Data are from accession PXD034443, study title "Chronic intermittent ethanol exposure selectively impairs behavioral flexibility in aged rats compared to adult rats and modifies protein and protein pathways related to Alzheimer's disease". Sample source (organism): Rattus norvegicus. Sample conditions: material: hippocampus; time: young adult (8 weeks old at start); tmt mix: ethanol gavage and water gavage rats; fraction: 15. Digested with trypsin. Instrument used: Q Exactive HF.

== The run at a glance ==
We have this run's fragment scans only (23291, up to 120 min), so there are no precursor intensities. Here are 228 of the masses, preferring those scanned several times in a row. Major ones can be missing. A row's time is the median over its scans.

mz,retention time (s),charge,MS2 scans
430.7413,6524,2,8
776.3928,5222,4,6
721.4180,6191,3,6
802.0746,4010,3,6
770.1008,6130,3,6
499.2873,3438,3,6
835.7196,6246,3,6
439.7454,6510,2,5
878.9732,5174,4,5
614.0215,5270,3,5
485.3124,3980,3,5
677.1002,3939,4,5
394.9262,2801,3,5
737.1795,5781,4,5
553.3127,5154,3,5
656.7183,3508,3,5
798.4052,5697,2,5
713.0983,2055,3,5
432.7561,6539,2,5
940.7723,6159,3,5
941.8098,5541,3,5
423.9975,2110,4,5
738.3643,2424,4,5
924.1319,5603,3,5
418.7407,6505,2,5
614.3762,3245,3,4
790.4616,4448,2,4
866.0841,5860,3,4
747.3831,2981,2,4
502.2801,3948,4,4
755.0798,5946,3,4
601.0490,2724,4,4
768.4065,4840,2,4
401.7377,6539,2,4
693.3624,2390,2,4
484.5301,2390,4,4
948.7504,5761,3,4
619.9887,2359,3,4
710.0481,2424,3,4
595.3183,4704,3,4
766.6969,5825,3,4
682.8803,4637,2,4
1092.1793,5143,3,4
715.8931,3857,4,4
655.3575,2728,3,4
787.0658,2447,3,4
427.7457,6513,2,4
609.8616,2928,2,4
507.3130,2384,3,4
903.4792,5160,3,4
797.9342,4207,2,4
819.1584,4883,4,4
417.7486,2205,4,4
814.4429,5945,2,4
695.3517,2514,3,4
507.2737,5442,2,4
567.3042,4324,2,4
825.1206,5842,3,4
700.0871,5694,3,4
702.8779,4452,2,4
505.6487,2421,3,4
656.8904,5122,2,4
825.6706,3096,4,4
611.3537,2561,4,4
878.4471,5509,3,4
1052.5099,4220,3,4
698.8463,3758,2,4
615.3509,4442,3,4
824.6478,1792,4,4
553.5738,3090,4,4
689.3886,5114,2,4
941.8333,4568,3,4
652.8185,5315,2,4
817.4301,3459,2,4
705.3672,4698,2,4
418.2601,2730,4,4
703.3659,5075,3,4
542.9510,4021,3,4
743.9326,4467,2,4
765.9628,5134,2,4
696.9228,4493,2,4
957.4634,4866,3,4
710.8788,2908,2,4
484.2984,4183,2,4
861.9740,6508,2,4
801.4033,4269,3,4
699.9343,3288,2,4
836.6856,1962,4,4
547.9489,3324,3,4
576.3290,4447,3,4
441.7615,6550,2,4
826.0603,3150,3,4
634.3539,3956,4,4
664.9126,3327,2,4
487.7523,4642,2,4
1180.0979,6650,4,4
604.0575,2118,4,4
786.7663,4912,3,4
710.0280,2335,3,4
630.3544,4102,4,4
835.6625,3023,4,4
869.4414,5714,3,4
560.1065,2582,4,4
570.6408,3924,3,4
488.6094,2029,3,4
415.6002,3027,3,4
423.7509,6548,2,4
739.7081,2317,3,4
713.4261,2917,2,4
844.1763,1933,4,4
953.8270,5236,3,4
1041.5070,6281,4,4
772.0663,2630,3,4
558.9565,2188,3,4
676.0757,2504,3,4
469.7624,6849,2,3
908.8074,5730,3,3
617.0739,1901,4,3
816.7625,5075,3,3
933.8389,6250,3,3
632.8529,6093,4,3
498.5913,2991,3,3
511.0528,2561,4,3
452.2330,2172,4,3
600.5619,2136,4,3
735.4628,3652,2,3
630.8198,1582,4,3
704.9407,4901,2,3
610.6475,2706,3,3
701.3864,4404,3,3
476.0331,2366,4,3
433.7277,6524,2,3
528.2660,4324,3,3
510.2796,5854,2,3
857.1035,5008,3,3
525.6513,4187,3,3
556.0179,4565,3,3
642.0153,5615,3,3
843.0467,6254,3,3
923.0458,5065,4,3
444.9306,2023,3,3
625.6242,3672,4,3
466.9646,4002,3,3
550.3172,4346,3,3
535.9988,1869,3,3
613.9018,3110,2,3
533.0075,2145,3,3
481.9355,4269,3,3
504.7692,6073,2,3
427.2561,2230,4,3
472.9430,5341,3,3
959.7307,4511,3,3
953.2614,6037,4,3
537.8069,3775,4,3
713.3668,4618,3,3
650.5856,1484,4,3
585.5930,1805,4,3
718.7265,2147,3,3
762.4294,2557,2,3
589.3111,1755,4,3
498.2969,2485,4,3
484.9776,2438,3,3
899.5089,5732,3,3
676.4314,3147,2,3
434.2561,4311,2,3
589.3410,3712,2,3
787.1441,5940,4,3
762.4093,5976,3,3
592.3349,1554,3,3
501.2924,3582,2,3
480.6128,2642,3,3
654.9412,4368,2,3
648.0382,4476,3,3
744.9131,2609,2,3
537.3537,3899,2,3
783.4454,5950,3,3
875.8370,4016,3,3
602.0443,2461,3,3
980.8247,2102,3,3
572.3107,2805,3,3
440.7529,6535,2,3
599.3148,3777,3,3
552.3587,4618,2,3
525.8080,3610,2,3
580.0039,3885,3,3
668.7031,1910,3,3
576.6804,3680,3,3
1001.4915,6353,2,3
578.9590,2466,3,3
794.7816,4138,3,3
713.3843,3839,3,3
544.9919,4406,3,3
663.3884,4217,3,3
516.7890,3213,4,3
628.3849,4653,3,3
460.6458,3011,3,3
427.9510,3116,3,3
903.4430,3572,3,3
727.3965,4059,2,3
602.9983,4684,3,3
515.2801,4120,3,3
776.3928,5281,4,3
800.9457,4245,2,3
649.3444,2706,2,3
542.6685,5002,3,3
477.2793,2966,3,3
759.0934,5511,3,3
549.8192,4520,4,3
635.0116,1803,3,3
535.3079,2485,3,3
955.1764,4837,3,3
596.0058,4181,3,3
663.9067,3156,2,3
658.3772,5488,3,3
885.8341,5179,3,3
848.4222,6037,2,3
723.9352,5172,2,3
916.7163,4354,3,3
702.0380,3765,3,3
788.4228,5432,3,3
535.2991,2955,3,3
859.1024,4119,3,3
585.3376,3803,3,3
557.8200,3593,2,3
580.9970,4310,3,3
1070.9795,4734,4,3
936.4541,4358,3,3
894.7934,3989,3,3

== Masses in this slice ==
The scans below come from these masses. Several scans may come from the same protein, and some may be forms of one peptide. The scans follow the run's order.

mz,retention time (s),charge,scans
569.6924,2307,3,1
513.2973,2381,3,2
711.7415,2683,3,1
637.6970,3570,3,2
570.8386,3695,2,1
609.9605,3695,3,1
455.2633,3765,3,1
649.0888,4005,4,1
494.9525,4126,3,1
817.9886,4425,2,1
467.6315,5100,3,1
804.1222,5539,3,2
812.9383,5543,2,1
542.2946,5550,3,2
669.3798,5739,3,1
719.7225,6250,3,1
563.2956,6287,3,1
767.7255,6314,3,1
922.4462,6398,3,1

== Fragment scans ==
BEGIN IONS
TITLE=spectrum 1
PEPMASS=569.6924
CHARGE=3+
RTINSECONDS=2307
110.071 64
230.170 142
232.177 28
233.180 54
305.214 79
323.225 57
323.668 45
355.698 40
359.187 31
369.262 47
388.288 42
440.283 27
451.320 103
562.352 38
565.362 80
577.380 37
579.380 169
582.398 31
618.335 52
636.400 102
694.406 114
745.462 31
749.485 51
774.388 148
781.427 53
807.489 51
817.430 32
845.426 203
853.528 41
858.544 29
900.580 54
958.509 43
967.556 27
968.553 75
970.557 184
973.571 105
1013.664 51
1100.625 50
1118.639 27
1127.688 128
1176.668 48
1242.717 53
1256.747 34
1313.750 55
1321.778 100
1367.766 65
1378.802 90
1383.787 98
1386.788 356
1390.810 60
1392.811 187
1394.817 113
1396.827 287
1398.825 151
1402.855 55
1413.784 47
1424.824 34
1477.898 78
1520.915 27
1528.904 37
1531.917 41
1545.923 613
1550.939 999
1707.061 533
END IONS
Sequence: (tmtpro)-K(tmtpro)IYEGGK(tmtpro)
Probability: 70%
Other possibilities: (tmtpro)-K(tmtpro)YIEGGK(tmtpro) (prob. 20%)
The order of two neighbouring residues is in doubt.
Fragment matches (best match):
305.214: intact tag
369.262: b1²⁺
451.320: y1
565.362: y3
694.406: y4
970.557: y6
1013.664: b3
1256.747: b6
1707.061: parent

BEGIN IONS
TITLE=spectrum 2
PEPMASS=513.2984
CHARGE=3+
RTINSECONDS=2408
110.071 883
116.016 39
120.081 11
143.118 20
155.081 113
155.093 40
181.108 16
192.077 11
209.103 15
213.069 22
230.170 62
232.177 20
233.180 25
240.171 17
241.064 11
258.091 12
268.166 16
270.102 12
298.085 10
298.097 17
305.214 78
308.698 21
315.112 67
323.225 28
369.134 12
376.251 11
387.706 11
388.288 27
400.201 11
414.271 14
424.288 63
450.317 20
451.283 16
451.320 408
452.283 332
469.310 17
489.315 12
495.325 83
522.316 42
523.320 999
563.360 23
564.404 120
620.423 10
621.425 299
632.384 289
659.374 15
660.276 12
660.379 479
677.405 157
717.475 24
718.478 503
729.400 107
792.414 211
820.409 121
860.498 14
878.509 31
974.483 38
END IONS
Sequence: (tmtpro)-FAHC(cam)PGIK(tmtpro)
Probability: 99%
Other possibilities: none
Fragment matches:
110.071: imm. H
120.081: imm. F
155.081: int(PG)
181.108: int(AH-CO)
209.103: int(AH)
258.091: int(C(cam)P)
268.166: int(PGI)
270.102: int(HC(cam)-CO)
298.097: int(HC(cam))
305.214: intact tag
315.112: int(C(cam)PG)
369.134: int(AHC(cam))
424.288: a1
451.320: y1
452.283: b1
495.325: a2
523.320: b2
564.404: y2
621.425: y3
632.384: a3
660.379: b3
718.478: y4
792.414: a4
820.409: b4
878.509: y5
974.483: b6

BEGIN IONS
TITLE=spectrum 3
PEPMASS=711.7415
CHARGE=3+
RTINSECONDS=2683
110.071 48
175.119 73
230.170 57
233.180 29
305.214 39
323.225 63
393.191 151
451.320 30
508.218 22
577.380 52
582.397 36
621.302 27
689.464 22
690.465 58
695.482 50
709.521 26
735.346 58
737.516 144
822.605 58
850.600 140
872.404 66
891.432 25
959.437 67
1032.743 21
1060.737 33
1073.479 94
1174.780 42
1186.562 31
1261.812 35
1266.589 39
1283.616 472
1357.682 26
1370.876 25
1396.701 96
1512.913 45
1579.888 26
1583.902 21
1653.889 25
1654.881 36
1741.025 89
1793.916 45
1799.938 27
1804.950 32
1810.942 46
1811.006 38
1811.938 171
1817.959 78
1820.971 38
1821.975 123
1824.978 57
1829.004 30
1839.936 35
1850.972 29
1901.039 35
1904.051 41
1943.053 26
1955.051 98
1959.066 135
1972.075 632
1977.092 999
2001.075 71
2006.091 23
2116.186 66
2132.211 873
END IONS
Sequence: (tmtpro)-K(tmtpro)IPLNSHNLDMSR
Probability: 99%
Other possibilities: none
Fragment matches:
110.071: imm. H
175.119: y1
305.214: intact tag
393.191: y3
508.218: y4
621.302: y5
709.521: a1
735.346: y6
737.516: b1
822.605: a2
850.600: b2
872.404: y7
959.437: y8
1032.743: a4
1060.737: b4
1073.479: y9
1174.780: b5
1186.562: y10
1261.812: b6
1266.589: y11-NH3
1283.616: y11
1396.701: y12
1512.913: b8
1741.025: b10

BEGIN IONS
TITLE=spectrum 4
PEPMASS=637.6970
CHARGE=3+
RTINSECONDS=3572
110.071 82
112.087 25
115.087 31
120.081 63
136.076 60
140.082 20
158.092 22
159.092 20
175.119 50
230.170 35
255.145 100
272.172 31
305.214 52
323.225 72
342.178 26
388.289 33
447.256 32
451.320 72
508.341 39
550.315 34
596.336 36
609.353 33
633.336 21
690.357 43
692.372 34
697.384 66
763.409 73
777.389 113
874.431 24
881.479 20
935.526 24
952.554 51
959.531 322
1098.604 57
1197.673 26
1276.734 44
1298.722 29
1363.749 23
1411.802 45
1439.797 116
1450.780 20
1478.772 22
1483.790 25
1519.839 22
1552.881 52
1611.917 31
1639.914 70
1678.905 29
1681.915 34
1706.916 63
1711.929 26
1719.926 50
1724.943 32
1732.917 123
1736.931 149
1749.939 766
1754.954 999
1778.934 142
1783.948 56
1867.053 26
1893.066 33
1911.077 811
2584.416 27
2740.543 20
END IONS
Sequence: (tmtpro)-SGFTVRPVAGYLSPR
Probability: 99%
Other possibilities: none
Fragment matches:
112.087: imm. R-NH3
120.081: imm. F
136.076: imm. Y
158.092: y1-NH3
175.119: y1
255.145: y2-NH3
272.172: y2
305.214: intact tag
342.178: y3-NH3
596.336: b3
692.372: y6
697.384: b4
763.409: y7
935.526: b6-NH3
952.554: b6
959.531: y9
1098.604: y10-NH3
1197.673: y11-NH3
1276.734: b10
1298.722: y12-NH3
1411.802: a11
1439.797: b11
1519.839: y14
1552.881: b12
1611.917: a13
1639.914: b13
1719.926: b14-NH3
1911.077: parent

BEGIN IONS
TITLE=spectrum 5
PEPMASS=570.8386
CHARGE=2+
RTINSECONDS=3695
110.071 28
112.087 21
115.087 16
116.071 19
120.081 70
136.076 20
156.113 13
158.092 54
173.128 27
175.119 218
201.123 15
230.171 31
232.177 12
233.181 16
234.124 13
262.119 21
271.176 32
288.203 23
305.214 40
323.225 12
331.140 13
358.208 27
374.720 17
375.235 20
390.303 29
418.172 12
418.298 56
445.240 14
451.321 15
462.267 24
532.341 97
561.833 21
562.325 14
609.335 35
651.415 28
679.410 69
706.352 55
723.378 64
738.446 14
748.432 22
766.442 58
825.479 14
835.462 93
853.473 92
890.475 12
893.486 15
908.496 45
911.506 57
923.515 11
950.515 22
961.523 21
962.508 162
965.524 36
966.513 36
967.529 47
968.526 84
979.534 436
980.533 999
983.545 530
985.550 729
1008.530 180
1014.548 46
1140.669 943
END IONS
Sequence: (tmtpro)-INFSSLR
Probability: 99%
Other possibilities: none
Fragment matches:
112.087: imm. R-NH3
120.081: imm. F
158.092: y1-NH3
175.119: y1
271.176: y2-NH3
288.203: y2
305.214: intact tag
358.208: y3-NH3
375.235: y3
390.303: a1
418.298: b1
445.240: y4-NH3
462.267: y4
532.341: b2
561.833: parent-H2O²⁺
562.325: parent-NH3²⁺
609.335: y5
651.415: a3
679.410: b3
706.352: y6-NH3
723.378: y6
738.446: a4
748.432: b4-H2O
766.442: b4
825.479: a5
835.462: b5-H2O
853.473: b5
1140.669: parent

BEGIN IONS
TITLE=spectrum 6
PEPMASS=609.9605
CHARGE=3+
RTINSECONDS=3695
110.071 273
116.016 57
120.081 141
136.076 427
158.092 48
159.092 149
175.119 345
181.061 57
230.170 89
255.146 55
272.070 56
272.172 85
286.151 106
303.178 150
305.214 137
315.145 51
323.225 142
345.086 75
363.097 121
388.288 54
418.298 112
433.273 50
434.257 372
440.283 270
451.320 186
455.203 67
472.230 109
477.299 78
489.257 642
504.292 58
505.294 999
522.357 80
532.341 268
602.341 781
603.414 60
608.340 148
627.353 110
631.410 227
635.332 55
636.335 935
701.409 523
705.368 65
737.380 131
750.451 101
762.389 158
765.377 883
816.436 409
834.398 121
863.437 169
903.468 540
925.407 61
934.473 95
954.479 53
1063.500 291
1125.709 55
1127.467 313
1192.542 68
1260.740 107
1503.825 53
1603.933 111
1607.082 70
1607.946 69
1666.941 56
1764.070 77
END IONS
Sequence: (tmtpro)-EAMEC(cam)SDVIWQR
Probability: 99%
Other possibilities: none
Fragment matches:
158.092: y1-NH3
159.092: imm. W
175.119: y1
286.151: y2-NH3
303.178: y2
305.214: intact tag
315.145: int(WQ)
345.086: int(C(cam)SD-H2O)
363.097: int(C(cam)SD)
434.257: b1
472.230: y3-NH3
477.299: a2
489.257: y3
505.294: b2
602.341: y4
608.340: a3
636.335: b3
701.409: y5
737.380: a4
765.377: b4
816.436: y6
903.468: y7
925.407: b5
1063.500: y8
1127.467: b7
1192.542: y9

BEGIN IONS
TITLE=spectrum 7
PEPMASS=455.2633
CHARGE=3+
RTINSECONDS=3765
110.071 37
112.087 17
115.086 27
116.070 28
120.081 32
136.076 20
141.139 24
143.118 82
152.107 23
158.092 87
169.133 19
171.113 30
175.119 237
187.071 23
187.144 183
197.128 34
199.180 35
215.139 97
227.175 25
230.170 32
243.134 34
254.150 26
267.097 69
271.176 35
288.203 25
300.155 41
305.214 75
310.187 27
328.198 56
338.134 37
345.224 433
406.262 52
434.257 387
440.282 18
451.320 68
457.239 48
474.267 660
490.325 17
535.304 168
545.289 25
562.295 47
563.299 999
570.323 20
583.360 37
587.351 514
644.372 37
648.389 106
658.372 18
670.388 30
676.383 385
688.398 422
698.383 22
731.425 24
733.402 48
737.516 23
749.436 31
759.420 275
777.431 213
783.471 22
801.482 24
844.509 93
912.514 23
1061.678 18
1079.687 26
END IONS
Sequence: (tmtpro)-EELTLEGIR
Probability: 99%
Other possibilities: none
Fragment matches:
112.087: imm. R-NH3
143.118: int(GI-CO)
158.092: y1-NH3
171.113: int(GI)
175.119: y1
187.071: int(EG)
187.144: int(LT-CO)
197.128: int(LT-H2O)
215.139: int(LT)
243.134: int(EL)
271.176: y2-NH3
288.203: y2
300.155: int(LEG)
305.214: intact tag
328.198: y3-NH3
345.224: y3
406.262: a1
434.257: b1
457.239: y4-NH3
474.267: y4
535.304: a2
545.289: b2-H2O
563.299: b2
570.323: y5-NH3
587.351: y5
648.389: a3
658.372: b3-H2O
670.388: y6-H2O
676.383: b3
688.398: y6
749.436: a4
759.420: b4-H2O
777.431: b4
783.471: y7-H2O
801.482: y7
912.514: y8-H2O

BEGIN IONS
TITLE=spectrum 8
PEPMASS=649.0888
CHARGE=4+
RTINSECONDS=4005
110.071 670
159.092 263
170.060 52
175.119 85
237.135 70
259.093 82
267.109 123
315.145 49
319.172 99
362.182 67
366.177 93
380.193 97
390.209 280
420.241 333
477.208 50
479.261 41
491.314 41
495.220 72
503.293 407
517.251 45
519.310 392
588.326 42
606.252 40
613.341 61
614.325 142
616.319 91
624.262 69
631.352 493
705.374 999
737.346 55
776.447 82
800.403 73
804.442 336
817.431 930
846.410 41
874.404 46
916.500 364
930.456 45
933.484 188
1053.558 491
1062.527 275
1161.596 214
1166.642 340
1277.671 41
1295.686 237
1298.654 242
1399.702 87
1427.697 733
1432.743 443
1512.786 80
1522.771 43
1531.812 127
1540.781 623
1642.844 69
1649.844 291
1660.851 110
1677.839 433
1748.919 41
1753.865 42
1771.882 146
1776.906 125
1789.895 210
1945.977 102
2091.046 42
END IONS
Sequence: (tmtpro)-DVEGVEEVHELHVWQLAGSR
Probability: 99%
Other possibilities: none
Fragment matches:
110.071: imm. H
159.092: imm. W
175.119: y1
237.135: int(VH)
259.093: int(EE)
267.109: int(HE)
315.145: int(WQ)
319.172: y3
362.182: int(HEL-H2O)
366.177: int(EVH)
380.193: int(HEL)
390.209: y4
420.241: b1
479.261: int(VHEL)
491.314: a2
495.220: int(EEVH)
503.293: y5
517.251: int(HELH)
519.310: b2
613.341: y6-H2O
614.325: y6-NH3
631.352: y6
705.374: b4
776.447: a5
800.403: y7-NH3
804.442: b5
817.431: y7
916.500: y8
933.484: b6
1053.558: y9
1062.527: b7
1161.596: b8
1166.642: y10
1277.671: y11-H2O
1295.686: y11
1298.654: b9
1399.702: a10
1427.697: b10
1432.743: y12
1512.786: a11
1522.771: b11-H2O
1531.812: y13
1540.781: b11
1642.844: y14-H2O
1649.844: a12
1660.851: y14
1677.839: b12
1748.919: a13
1771.882: y15-H2O
1776.906: b13
1789.895: y15
1945.977: y17
2091.046: b15

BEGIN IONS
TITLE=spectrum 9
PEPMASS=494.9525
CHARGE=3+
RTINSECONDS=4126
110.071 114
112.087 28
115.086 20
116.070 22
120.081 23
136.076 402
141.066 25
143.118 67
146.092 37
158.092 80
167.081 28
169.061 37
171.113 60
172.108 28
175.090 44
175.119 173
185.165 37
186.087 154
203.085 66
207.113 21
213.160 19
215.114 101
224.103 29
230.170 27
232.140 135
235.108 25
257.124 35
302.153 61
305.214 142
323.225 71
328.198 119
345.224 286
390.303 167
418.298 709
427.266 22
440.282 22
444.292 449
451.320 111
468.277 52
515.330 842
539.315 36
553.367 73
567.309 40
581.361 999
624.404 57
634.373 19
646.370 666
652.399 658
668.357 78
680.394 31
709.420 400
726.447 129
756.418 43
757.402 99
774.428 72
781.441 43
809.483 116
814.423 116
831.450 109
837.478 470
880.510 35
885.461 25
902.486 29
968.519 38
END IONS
Sequence: (tmtpro)-IYAGQMAVLGR
Probability: 99%
Other possibilities: none
Fragment matches:
112.087: imm. R-NH3
136.076: imm. Y
143.118: int(AV-CO)
158.092: y1-NH3
171.113: int(AV)
175.090: int(MA-CO)
175.119: y1
185.165: int(VL-CO)
186.087: int(GQ)
203.085: int(MA)
207.113: int(YA-CO)
213.160: int(VL)
215.114: y2-NH3
232.140: y2
235.108: int(YA)
257.124: int(AGQ)
302.153: int(MAV)
305.214: intact tag
328.198: y3-NH3
345.224: y3
390.303: a1
418.298: b1
427.266: y4-NH3
444.292: y4
515.330: y5
553.367: a2
581.361: b2
624.404: a3
646.370: y6
652.399: b3
709.420: b4
757.402: y7-NH3
774.428: y7
809.483: a5
814.423: y8-NH3
831.450: y8
837.478: b5
885.461: y9-NH3
902.486: y9
968.519: b6

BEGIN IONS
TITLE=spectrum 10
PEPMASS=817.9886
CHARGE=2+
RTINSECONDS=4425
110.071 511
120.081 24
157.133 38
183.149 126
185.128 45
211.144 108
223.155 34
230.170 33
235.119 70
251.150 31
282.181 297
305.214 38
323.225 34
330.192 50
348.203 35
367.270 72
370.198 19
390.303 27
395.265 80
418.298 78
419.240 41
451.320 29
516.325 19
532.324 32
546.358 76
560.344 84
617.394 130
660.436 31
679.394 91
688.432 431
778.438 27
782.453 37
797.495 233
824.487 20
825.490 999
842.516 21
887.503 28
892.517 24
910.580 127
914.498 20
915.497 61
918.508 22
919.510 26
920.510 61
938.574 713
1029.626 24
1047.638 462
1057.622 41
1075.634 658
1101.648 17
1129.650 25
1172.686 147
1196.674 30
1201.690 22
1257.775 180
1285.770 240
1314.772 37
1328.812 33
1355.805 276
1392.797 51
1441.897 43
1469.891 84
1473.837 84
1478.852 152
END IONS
Sequence: (tmtpro)-LQAAHLHPIAIF
Probability: 99%
Other possibilities: none
Fragment matches:
110.071: imm. H
120.081: imm. F
157.133: int(IA-CO)
183.149: int(PI-CO)
185.128: int(IA)
211.144: int(PI)
223.155: int(HL-CO)
235.119: int(HP)
251.150: int(HL)
282.181: int(PIA)
305.214: intact tag
348.203: int(LHP)
390.303: a1
395.265: int(PIAI)
418.298: b1
419.240: int(HPIA)
546.358: b2
560.344: y5
617.394: b3
660.436: a4
688.432: b4
797.495: a5
825.490: b5
910.580: a6
938.574: b6
1047.638: a7
1057.622: b7-H2O
1075.634: b7
1172.686: b8
1257.775: a9
1285.770: b9
1441.897: a11
1469.891: b11

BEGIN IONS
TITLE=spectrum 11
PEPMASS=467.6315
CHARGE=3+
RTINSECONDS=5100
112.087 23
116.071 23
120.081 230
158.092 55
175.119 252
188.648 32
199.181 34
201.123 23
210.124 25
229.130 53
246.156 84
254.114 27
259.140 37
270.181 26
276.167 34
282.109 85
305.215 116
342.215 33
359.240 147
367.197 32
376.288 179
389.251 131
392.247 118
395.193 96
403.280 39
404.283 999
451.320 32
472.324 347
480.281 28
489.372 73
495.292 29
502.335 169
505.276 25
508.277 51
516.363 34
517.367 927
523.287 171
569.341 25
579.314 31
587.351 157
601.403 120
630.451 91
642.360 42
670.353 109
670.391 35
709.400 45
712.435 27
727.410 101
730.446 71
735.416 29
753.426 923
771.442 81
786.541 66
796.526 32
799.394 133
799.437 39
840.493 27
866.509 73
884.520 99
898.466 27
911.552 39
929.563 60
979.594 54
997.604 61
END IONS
Sequence: (tmtpro)-VLITT(-h2o)DLLAR
Probability: 60%
Other possibilities: (tmtpro)-VLIT(-h2o)TDLLAR (prob. 25%)
The peaks do not settle the modification site.
Fragment matches (best match):
112.087: imm. R-NH3
158.092: y1-NH3
175.119: y1
229.130: y2-NH3
246.156: y2
305.215: intact tag
342.215: y3-NH3
359.240: y3
376.288: a1
404.283: b1
472.324: y4
489.372: a2
517.367: b2
569.341: y5-H2O
587.351: y5
630.451: b3
670.391: y6
753.426: y7-H2O
771.442: y7
796.526: b5-H2O
866.509: y8-H2O
884.520: y8
911.552: b6-H2O
929.563: b6
979.594: y9-H2O
997.604: y9

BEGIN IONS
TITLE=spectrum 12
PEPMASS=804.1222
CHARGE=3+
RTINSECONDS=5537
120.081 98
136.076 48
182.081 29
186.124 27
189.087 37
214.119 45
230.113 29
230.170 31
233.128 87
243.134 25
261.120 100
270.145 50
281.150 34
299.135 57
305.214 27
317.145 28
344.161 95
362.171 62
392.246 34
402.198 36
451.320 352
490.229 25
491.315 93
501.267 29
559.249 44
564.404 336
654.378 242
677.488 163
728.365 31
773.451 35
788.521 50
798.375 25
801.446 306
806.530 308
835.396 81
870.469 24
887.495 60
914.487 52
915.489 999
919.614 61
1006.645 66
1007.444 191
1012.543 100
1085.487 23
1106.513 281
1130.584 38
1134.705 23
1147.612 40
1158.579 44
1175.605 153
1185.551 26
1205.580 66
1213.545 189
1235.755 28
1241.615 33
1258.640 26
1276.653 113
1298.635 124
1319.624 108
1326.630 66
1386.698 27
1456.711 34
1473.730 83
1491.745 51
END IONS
Sequence: (tmtpro)-SVYFNPYTQSIEILK(tmtpro)
Probability: 99%
Other possibilities: none
Fragment matches:
120.081: imm. F
136.076: imm. Y
230.113: int(TQ)
243.134: int(IE)
299.135: int(TQS-H2O)
305.214: intact tag
317.145: int(TQS)
344.161: int(PYT-H2O)
362.171: int(PYT)
392.246: b1
451.320: y1
490.229: int(PYTQ)
491.315: b2
564.404: y2
654.378: b3
677.488: y3
773.451: a4
788.521: y4-H2O
801.446: b4
806.530: y4
887.495: a5
915.489: b5
919.614: y5
1006.645: y6
1012.543: b6
1134.705: y7
1147.612: a7
1158.579: b7-NH3
1175.605: b7
1235.755: y8
1258.640: b8-H2O
1276.653: b8
1386.698: b9-H2O
1473.730: b10-H2O
1491.745: b10

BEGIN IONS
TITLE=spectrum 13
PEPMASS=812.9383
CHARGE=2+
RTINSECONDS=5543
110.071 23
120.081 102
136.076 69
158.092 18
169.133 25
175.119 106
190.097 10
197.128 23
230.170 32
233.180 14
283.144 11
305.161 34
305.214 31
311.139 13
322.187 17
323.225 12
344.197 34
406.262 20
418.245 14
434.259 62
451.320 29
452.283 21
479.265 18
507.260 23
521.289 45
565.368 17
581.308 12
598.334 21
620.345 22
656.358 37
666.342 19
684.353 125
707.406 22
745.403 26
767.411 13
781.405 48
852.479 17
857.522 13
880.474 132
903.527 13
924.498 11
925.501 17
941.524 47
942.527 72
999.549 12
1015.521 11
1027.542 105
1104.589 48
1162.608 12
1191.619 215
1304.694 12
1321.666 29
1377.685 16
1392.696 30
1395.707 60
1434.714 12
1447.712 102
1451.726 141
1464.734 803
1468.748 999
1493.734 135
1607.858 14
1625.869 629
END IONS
Sequence: (tmtpro)-ESYPVFYLFR
Probability: 99%
Other possibilities: none
Fragment matches:
120.081: imm. F
136.076: imm. Y
158.092: y1-NH3
175.119: y1
305.161: y2-NH3
305.214: intact tag
322.187: y2
344.197: int(PVF)
406.262: a1
418.245: y3-NH3
434.259: b1
507.260: int(YPVF)
521.289: b2
581.308: y4-NH3
598.334: y4
620.345: int(PVFYL)
656.358: a3
666.342: b3-H2O
684.353: b3
745.403: y5
767.411: int(PVFYLF)
781.405: b4
852.479: a5
880.474: b5
924.498: y7-NH3
941.524: y7
999.549: a6
1027.542: b6
1104.589: y8
1191.619: y9

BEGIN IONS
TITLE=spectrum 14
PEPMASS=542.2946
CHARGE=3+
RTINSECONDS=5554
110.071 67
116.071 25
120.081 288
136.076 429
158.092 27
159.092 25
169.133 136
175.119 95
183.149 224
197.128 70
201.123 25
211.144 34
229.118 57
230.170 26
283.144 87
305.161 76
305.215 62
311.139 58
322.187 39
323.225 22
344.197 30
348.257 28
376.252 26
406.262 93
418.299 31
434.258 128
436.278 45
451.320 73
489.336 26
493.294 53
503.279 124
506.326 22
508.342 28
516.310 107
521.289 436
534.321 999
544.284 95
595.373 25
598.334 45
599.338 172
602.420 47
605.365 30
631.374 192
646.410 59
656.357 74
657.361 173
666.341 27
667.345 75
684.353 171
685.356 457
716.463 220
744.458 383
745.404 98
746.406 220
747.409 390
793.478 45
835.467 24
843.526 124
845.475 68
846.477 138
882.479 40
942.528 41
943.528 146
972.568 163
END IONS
The same neutral mass as scan 13, in a different charge state and at about the same time. The peaks in common include scan 13's b1, b2, b3, y1, y2, y4 and y5.
Sequence: (tmtpro)-ESYPVFYLFR
Probability: 99%
Other possibilities: none
Fragment matches:
120.081: imm. F
136.076: imm. Y
158.092: y1-NH3
175.119: y1
305.161: y2-NH3
305.215: intact tag
322.187: y2
344.197: int(PVF)
406.262: a1
434.258: b1
493.294: a2
503.279: b2-H2O
521.289: b2
544.284: y8-NH3²⁺
598.334: y4
656.357: a3
666.341: b3-H2O
684.353: b3
745.404: y5

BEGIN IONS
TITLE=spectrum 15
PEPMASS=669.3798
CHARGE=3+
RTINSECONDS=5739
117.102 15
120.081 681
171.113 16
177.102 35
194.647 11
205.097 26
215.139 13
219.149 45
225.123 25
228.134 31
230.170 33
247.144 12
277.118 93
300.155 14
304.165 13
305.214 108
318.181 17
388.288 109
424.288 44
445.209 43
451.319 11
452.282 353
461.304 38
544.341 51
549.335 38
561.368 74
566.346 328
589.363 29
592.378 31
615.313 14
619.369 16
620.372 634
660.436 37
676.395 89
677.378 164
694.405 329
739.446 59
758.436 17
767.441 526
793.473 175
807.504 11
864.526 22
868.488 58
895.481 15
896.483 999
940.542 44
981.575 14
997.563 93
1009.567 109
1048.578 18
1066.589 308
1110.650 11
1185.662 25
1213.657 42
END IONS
Sequence: (tmtpro)-FPAFELGFVQK(tmtpro)D
Probability: 99%
Other possibilities: none
Fragment matches:
120.081: imm. F
171.113: int(LG)
177.102: int(GF-CO)
205.097: int(GF)
219.149: int(FV-CO)
228.134: int(VQ)
247.144: int(FV)
277.118: int(FE)
300.155: int(ELG)
304.165: int(GFV)
305.214: intact tag
318.181: int(LGF)
424.288: a1
445.209: int(PAFE)
452.282: b1
549.335: b2
561.368: int(QK(tmtpro))
566.346: y2
592.378: a3
615.313: int(PAFELG)
620.372: b3
660.436: int(VQK(tmtpro))
676.395: y3-H2O
677.378: y3-NH3
694.405: y3
739.446: a4
767.441: b4
793.473: y4
807.504: int(FVQK(tmtpro))
868.488: a5
896.483: b5
940.542: y5
981.575: a6
997.563: y6
1009.567: b6
1048.578: b7-H2O
1066.589: b7
1110.650: y7
1185.662: a8
1213.657: b8

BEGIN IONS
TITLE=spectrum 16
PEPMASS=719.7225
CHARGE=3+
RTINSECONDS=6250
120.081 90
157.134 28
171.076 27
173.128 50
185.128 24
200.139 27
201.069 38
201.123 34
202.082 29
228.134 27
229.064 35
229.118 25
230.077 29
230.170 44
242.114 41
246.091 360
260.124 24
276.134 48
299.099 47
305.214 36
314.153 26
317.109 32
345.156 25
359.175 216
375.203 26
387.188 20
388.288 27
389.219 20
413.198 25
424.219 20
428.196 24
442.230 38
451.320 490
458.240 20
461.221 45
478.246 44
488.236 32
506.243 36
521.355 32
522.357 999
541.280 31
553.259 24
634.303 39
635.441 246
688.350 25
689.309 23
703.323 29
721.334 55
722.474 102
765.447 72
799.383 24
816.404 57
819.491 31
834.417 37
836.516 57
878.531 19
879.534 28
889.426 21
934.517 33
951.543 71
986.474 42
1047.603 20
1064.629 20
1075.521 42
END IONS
Sequence: MNLFQSITSALDNSLAK(tmtpro)
Probability: 99%
Other possibilities: none
Fragment matches:
120.081: imm. F
157.134: int(AL-CO)
173.128: int(SI-CO)
185.128: int(AL)
200.139: int(NL-CO)
201.123: int(SI)
202.082: int(NS)
228.134: int(NL)
229.064: b2-NH3
229.118: int(LD)
230.077: int(DN)
242.114: int(TSA-H2O)
246.091: b2
260.124: int(TSA)
276.134: int(FQ)
299.099: int(DNS-H2O)
305.214: intact tag
317.109: int(DNS)
359.175: b3
375.203: int(NLF)
387.188: int(SALD)
389.219: int(LFQ)
451.320: y1
478.246: a4
488.236: b4-H2O
506.243: b4
522.357: y2
634.303: b5
635.441: y3
703.323: b6-H2O
721.334: b6
722.474: y4
816.404: b7-H2O
819.491: y5-NH3
834.417: b7
836.516: y5
934.517: y6-NH3
951.543: y6
1047.603: y7-NH3
1064.629: y7
1075.521: b10-H2O

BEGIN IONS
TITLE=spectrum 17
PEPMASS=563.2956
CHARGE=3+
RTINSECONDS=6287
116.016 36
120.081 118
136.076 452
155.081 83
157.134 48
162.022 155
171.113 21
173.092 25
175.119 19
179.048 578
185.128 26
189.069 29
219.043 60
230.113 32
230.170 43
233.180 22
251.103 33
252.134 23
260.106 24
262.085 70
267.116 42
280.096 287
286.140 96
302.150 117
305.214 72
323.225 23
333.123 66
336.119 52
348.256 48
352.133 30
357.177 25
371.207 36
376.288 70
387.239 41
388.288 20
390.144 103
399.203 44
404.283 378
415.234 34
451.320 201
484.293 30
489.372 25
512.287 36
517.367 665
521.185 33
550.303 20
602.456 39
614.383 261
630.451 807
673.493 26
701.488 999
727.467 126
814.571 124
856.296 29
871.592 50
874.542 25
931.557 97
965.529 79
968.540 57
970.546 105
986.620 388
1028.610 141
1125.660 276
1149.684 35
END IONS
Sequence: (tmtpro)-VILALGDYMGATC(cam)
Probability: 99%
Other possibilities: none
Fragment matches:
136.076: imm. Y
155.081: int(AT-H2O)
157.134: int(LA-CO)
171.113: int(LG)
173.092: int(AT)
179.048: y1
185.128: int(LA)
189.069: int(MG)
230.113: int(GAT)
260.106: int(MGA)
262.085: y2-H2O
280.096: y2
286.140: int(LGD)
305.214: intact tag
333.123: y3-H2O
336.119: int(GDY)
352.133: int(YMG)
357.177: int(ALGD)
376.288: a1
390.144: y4-H2O
404.283: b1
489.372: a2
517.367: b2
521.185: y5-H2O
602.456: a3
630.451: b3
673.493: a4
701.488: b4
814.571: b5
856.296: y8-H2O
871.592: b6
986.620: b7
1149.684: b8

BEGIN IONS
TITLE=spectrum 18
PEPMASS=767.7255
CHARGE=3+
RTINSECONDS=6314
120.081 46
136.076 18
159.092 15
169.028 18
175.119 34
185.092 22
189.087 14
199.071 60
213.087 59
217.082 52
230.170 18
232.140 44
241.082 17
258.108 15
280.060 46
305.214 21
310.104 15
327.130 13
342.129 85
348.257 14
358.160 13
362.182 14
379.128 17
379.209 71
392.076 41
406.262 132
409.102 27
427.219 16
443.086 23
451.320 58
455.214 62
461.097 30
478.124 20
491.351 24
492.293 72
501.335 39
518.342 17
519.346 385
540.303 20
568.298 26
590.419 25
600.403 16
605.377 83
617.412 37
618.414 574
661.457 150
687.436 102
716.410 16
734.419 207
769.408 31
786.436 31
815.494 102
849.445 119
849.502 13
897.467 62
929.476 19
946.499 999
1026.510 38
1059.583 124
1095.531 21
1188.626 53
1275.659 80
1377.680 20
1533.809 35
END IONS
Sequence: (tmtpro)-TIVC(triox)QESELPDELLFGR
Probability: 90%
Other possibilities: none
Fragment matches:
120.081: imm. F
175.119: y1
185.092: int(PD-CO)
189.087: int(ES-CO)
199.071: int(ES-H2O)
213.087: int(PD)
217.082: int(ES)
232.140: y2
258.108: int(QE)
280.060: int(C(triox)Q)
305.214: intact tag
342.129: int(PDE)
358.160: int(DEL)
362.182: y3-NH3
379.128: int(VC(triox)Q)
379.209: y3
406.262: b1
409.102: int(C(triox)QE)
427.219: int(SELP)
455.214: int(ELPD)
491.351: a2
492.293: y4
501.335: b2-H2O
519.346: b2
568.298: int(PDELL)
590.419: a3
600.403: b3-H2O
605.377: y5
618.414: b3
716.410: y6-H2O
734.419: y6
769.408: b4
849.445: y7
897.467: b5
929.476: y8-NH3
946.499: y8
1026.510: b6
1059.583: y9
1095.531: b7-H2O
1188.626: y10
1275.659: y11

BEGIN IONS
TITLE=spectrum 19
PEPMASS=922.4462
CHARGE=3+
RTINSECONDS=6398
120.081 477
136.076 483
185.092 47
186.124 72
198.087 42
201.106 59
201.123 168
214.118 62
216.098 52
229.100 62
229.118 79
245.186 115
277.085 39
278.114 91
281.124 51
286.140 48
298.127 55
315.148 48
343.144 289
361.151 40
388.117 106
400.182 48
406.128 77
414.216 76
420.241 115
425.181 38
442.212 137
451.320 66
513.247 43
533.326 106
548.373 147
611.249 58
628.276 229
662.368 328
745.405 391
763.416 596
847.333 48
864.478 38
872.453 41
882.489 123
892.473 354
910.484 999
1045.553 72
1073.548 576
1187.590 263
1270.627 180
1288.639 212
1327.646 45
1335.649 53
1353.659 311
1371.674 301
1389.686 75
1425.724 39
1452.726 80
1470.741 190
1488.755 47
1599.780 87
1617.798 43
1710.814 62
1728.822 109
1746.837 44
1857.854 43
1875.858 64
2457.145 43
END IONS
Sequence: (tmtpro)-DIETFYNTTVEEM(ox)PMNVADLI
Probability: 98%
Other possibilities: none
Fragment matches:
120.081: imm. F
136.076: imm. Y
186.124: int(NV-CO)
198.087: int(NT-H2O)
201.106: int(PM-CO)
201.123: int(TV)
214.118: int(NV)
216.098: int(NT)
229.100: int(PM)
229.118: int(VE)
245.186: y2
277.085: int(EM(ox))
278.114: int(YN)
286.140: int(VAD)
343.144: int(PMN)
388.117: int(EEM(ox)-H2O)
400.182: int(NVAD)
406.128: int(EEM(ox))
420.241: b1
425.181: int(FYN)
442.212: int(PMNV)
513.247: int(PMNVA)
533.326: b2
628.276: int(PMNVAD)
662.368: b3
745.405: b4-H2O
763.416: b4
872.453: y8
882.489: a5
892.473: b5-H2O
910.484: b5
1045.553: a6
1073.548: b6
1187.590: b7
1270.627: b8-H2O
1288.639: b8
1371.674: b9-H2O
1389.686: b9
1470.741: b10-H2O
1488.755: b10
1599.780: b11-H2O
1617.798: b11
1728.822: b12-H2O
1746.837: b12
1875.858: b13-H2O
2457.145: b19-CH4SO

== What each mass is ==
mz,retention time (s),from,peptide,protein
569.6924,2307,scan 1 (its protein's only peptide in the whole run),(tmtpro)-K(tmtpro)IYEGGK(tmtpro) (uncertain),"Acrv1, if the peptide is right (rests on one peptide)"
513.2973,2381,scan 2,(tmtpro)-FAHC(cam)PGIK(tmtpro),Bckdhb
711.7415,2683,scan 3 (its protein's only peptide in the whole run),(tmtpro)-K(tmtpro)IPLNSHNLDMSR,Ermn (rests on one peptide)
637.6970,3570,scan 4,(tmtpro)-SGFTVRPVAGYLSPR,Tph2
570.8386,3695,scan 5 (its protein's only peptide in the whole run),(tmtpro)-INFSSLR,Slc15a2 (rests on one peptide)
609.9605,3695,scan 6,(tmtpro)-EAMEC(cam)SDVIWQR,Lancl2
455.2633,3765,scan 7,(tmtpro)-EELTLEGIR,a variant or close relative of Eif4a2
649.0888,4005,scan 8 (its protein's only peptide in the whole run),(tmtpro)-DVEGVEEVHELHVWQLAGSR,Slc30a1 (rests on one peptide)
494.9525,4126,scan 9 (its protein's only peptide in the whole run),(tmtpro)-IYAGQMAVLGR,Coq7 (rests on one peptide)
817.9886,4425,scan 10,(tmtpro)-LQAAHLHPIAIF,Dlg4
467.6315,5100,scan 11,(tmtpro)-VLITT(-h2o)DLLAR (site uncertain),Eif4a2
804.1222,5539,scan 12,(tmtpro)-SVYFNPYTQSIEILK(tmtpro),Tph2
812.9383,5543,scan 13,(tmtpro)-ESYPVFYLFR,Erp29
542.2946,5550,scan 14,(tmtpro)-ESYPVFYLFR,Erp29
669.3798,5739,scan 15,(tmtpro)-FPAFELGFVQK(tmtpro)D,Lancl2
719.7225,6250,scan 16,MNLFQSITSALDNSLAK(tmtpro),Bckdhb
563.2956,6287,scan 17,(tmtpro)-VILALGDYMGATC(cam),Eif4a2
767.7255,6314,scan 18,(tmtpro)-TIVC(triox)QESELPDELLFGR,Lancl2
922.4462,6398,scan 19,(tmtpro)-DIETFYNTTVEEM(ox)PMNVADLI,Eif4a2

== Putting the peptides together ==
- Scans 2 and 16: 2 peptides of 2-oxoisovalerate dehydrogenase subunit beta, mitochondrial (Bckdhb, P35738). These scans cover residues 69-85 and 202-209 of its 390 residues.
- Scans 4 and 12: 2 peptides of Tryptophan 5-hydroxylase 2 (Tph2, Q8CGU9). These scans cover residues 266-280 and 439-453 of its 485 residues.
- Scans 6, 15 and 18: 3 peptides of LanC-like protein 2 (Lancl2, F7EU69). These scans cover residues 204-220, 366-377 and 459-470 of its 470 residues.
- Scans 7, 11, 17 and 19: 4 peptides of Eukaryotic initiation factor 4A-II (Eif4a2, Q5RKI1) or of its close relatives.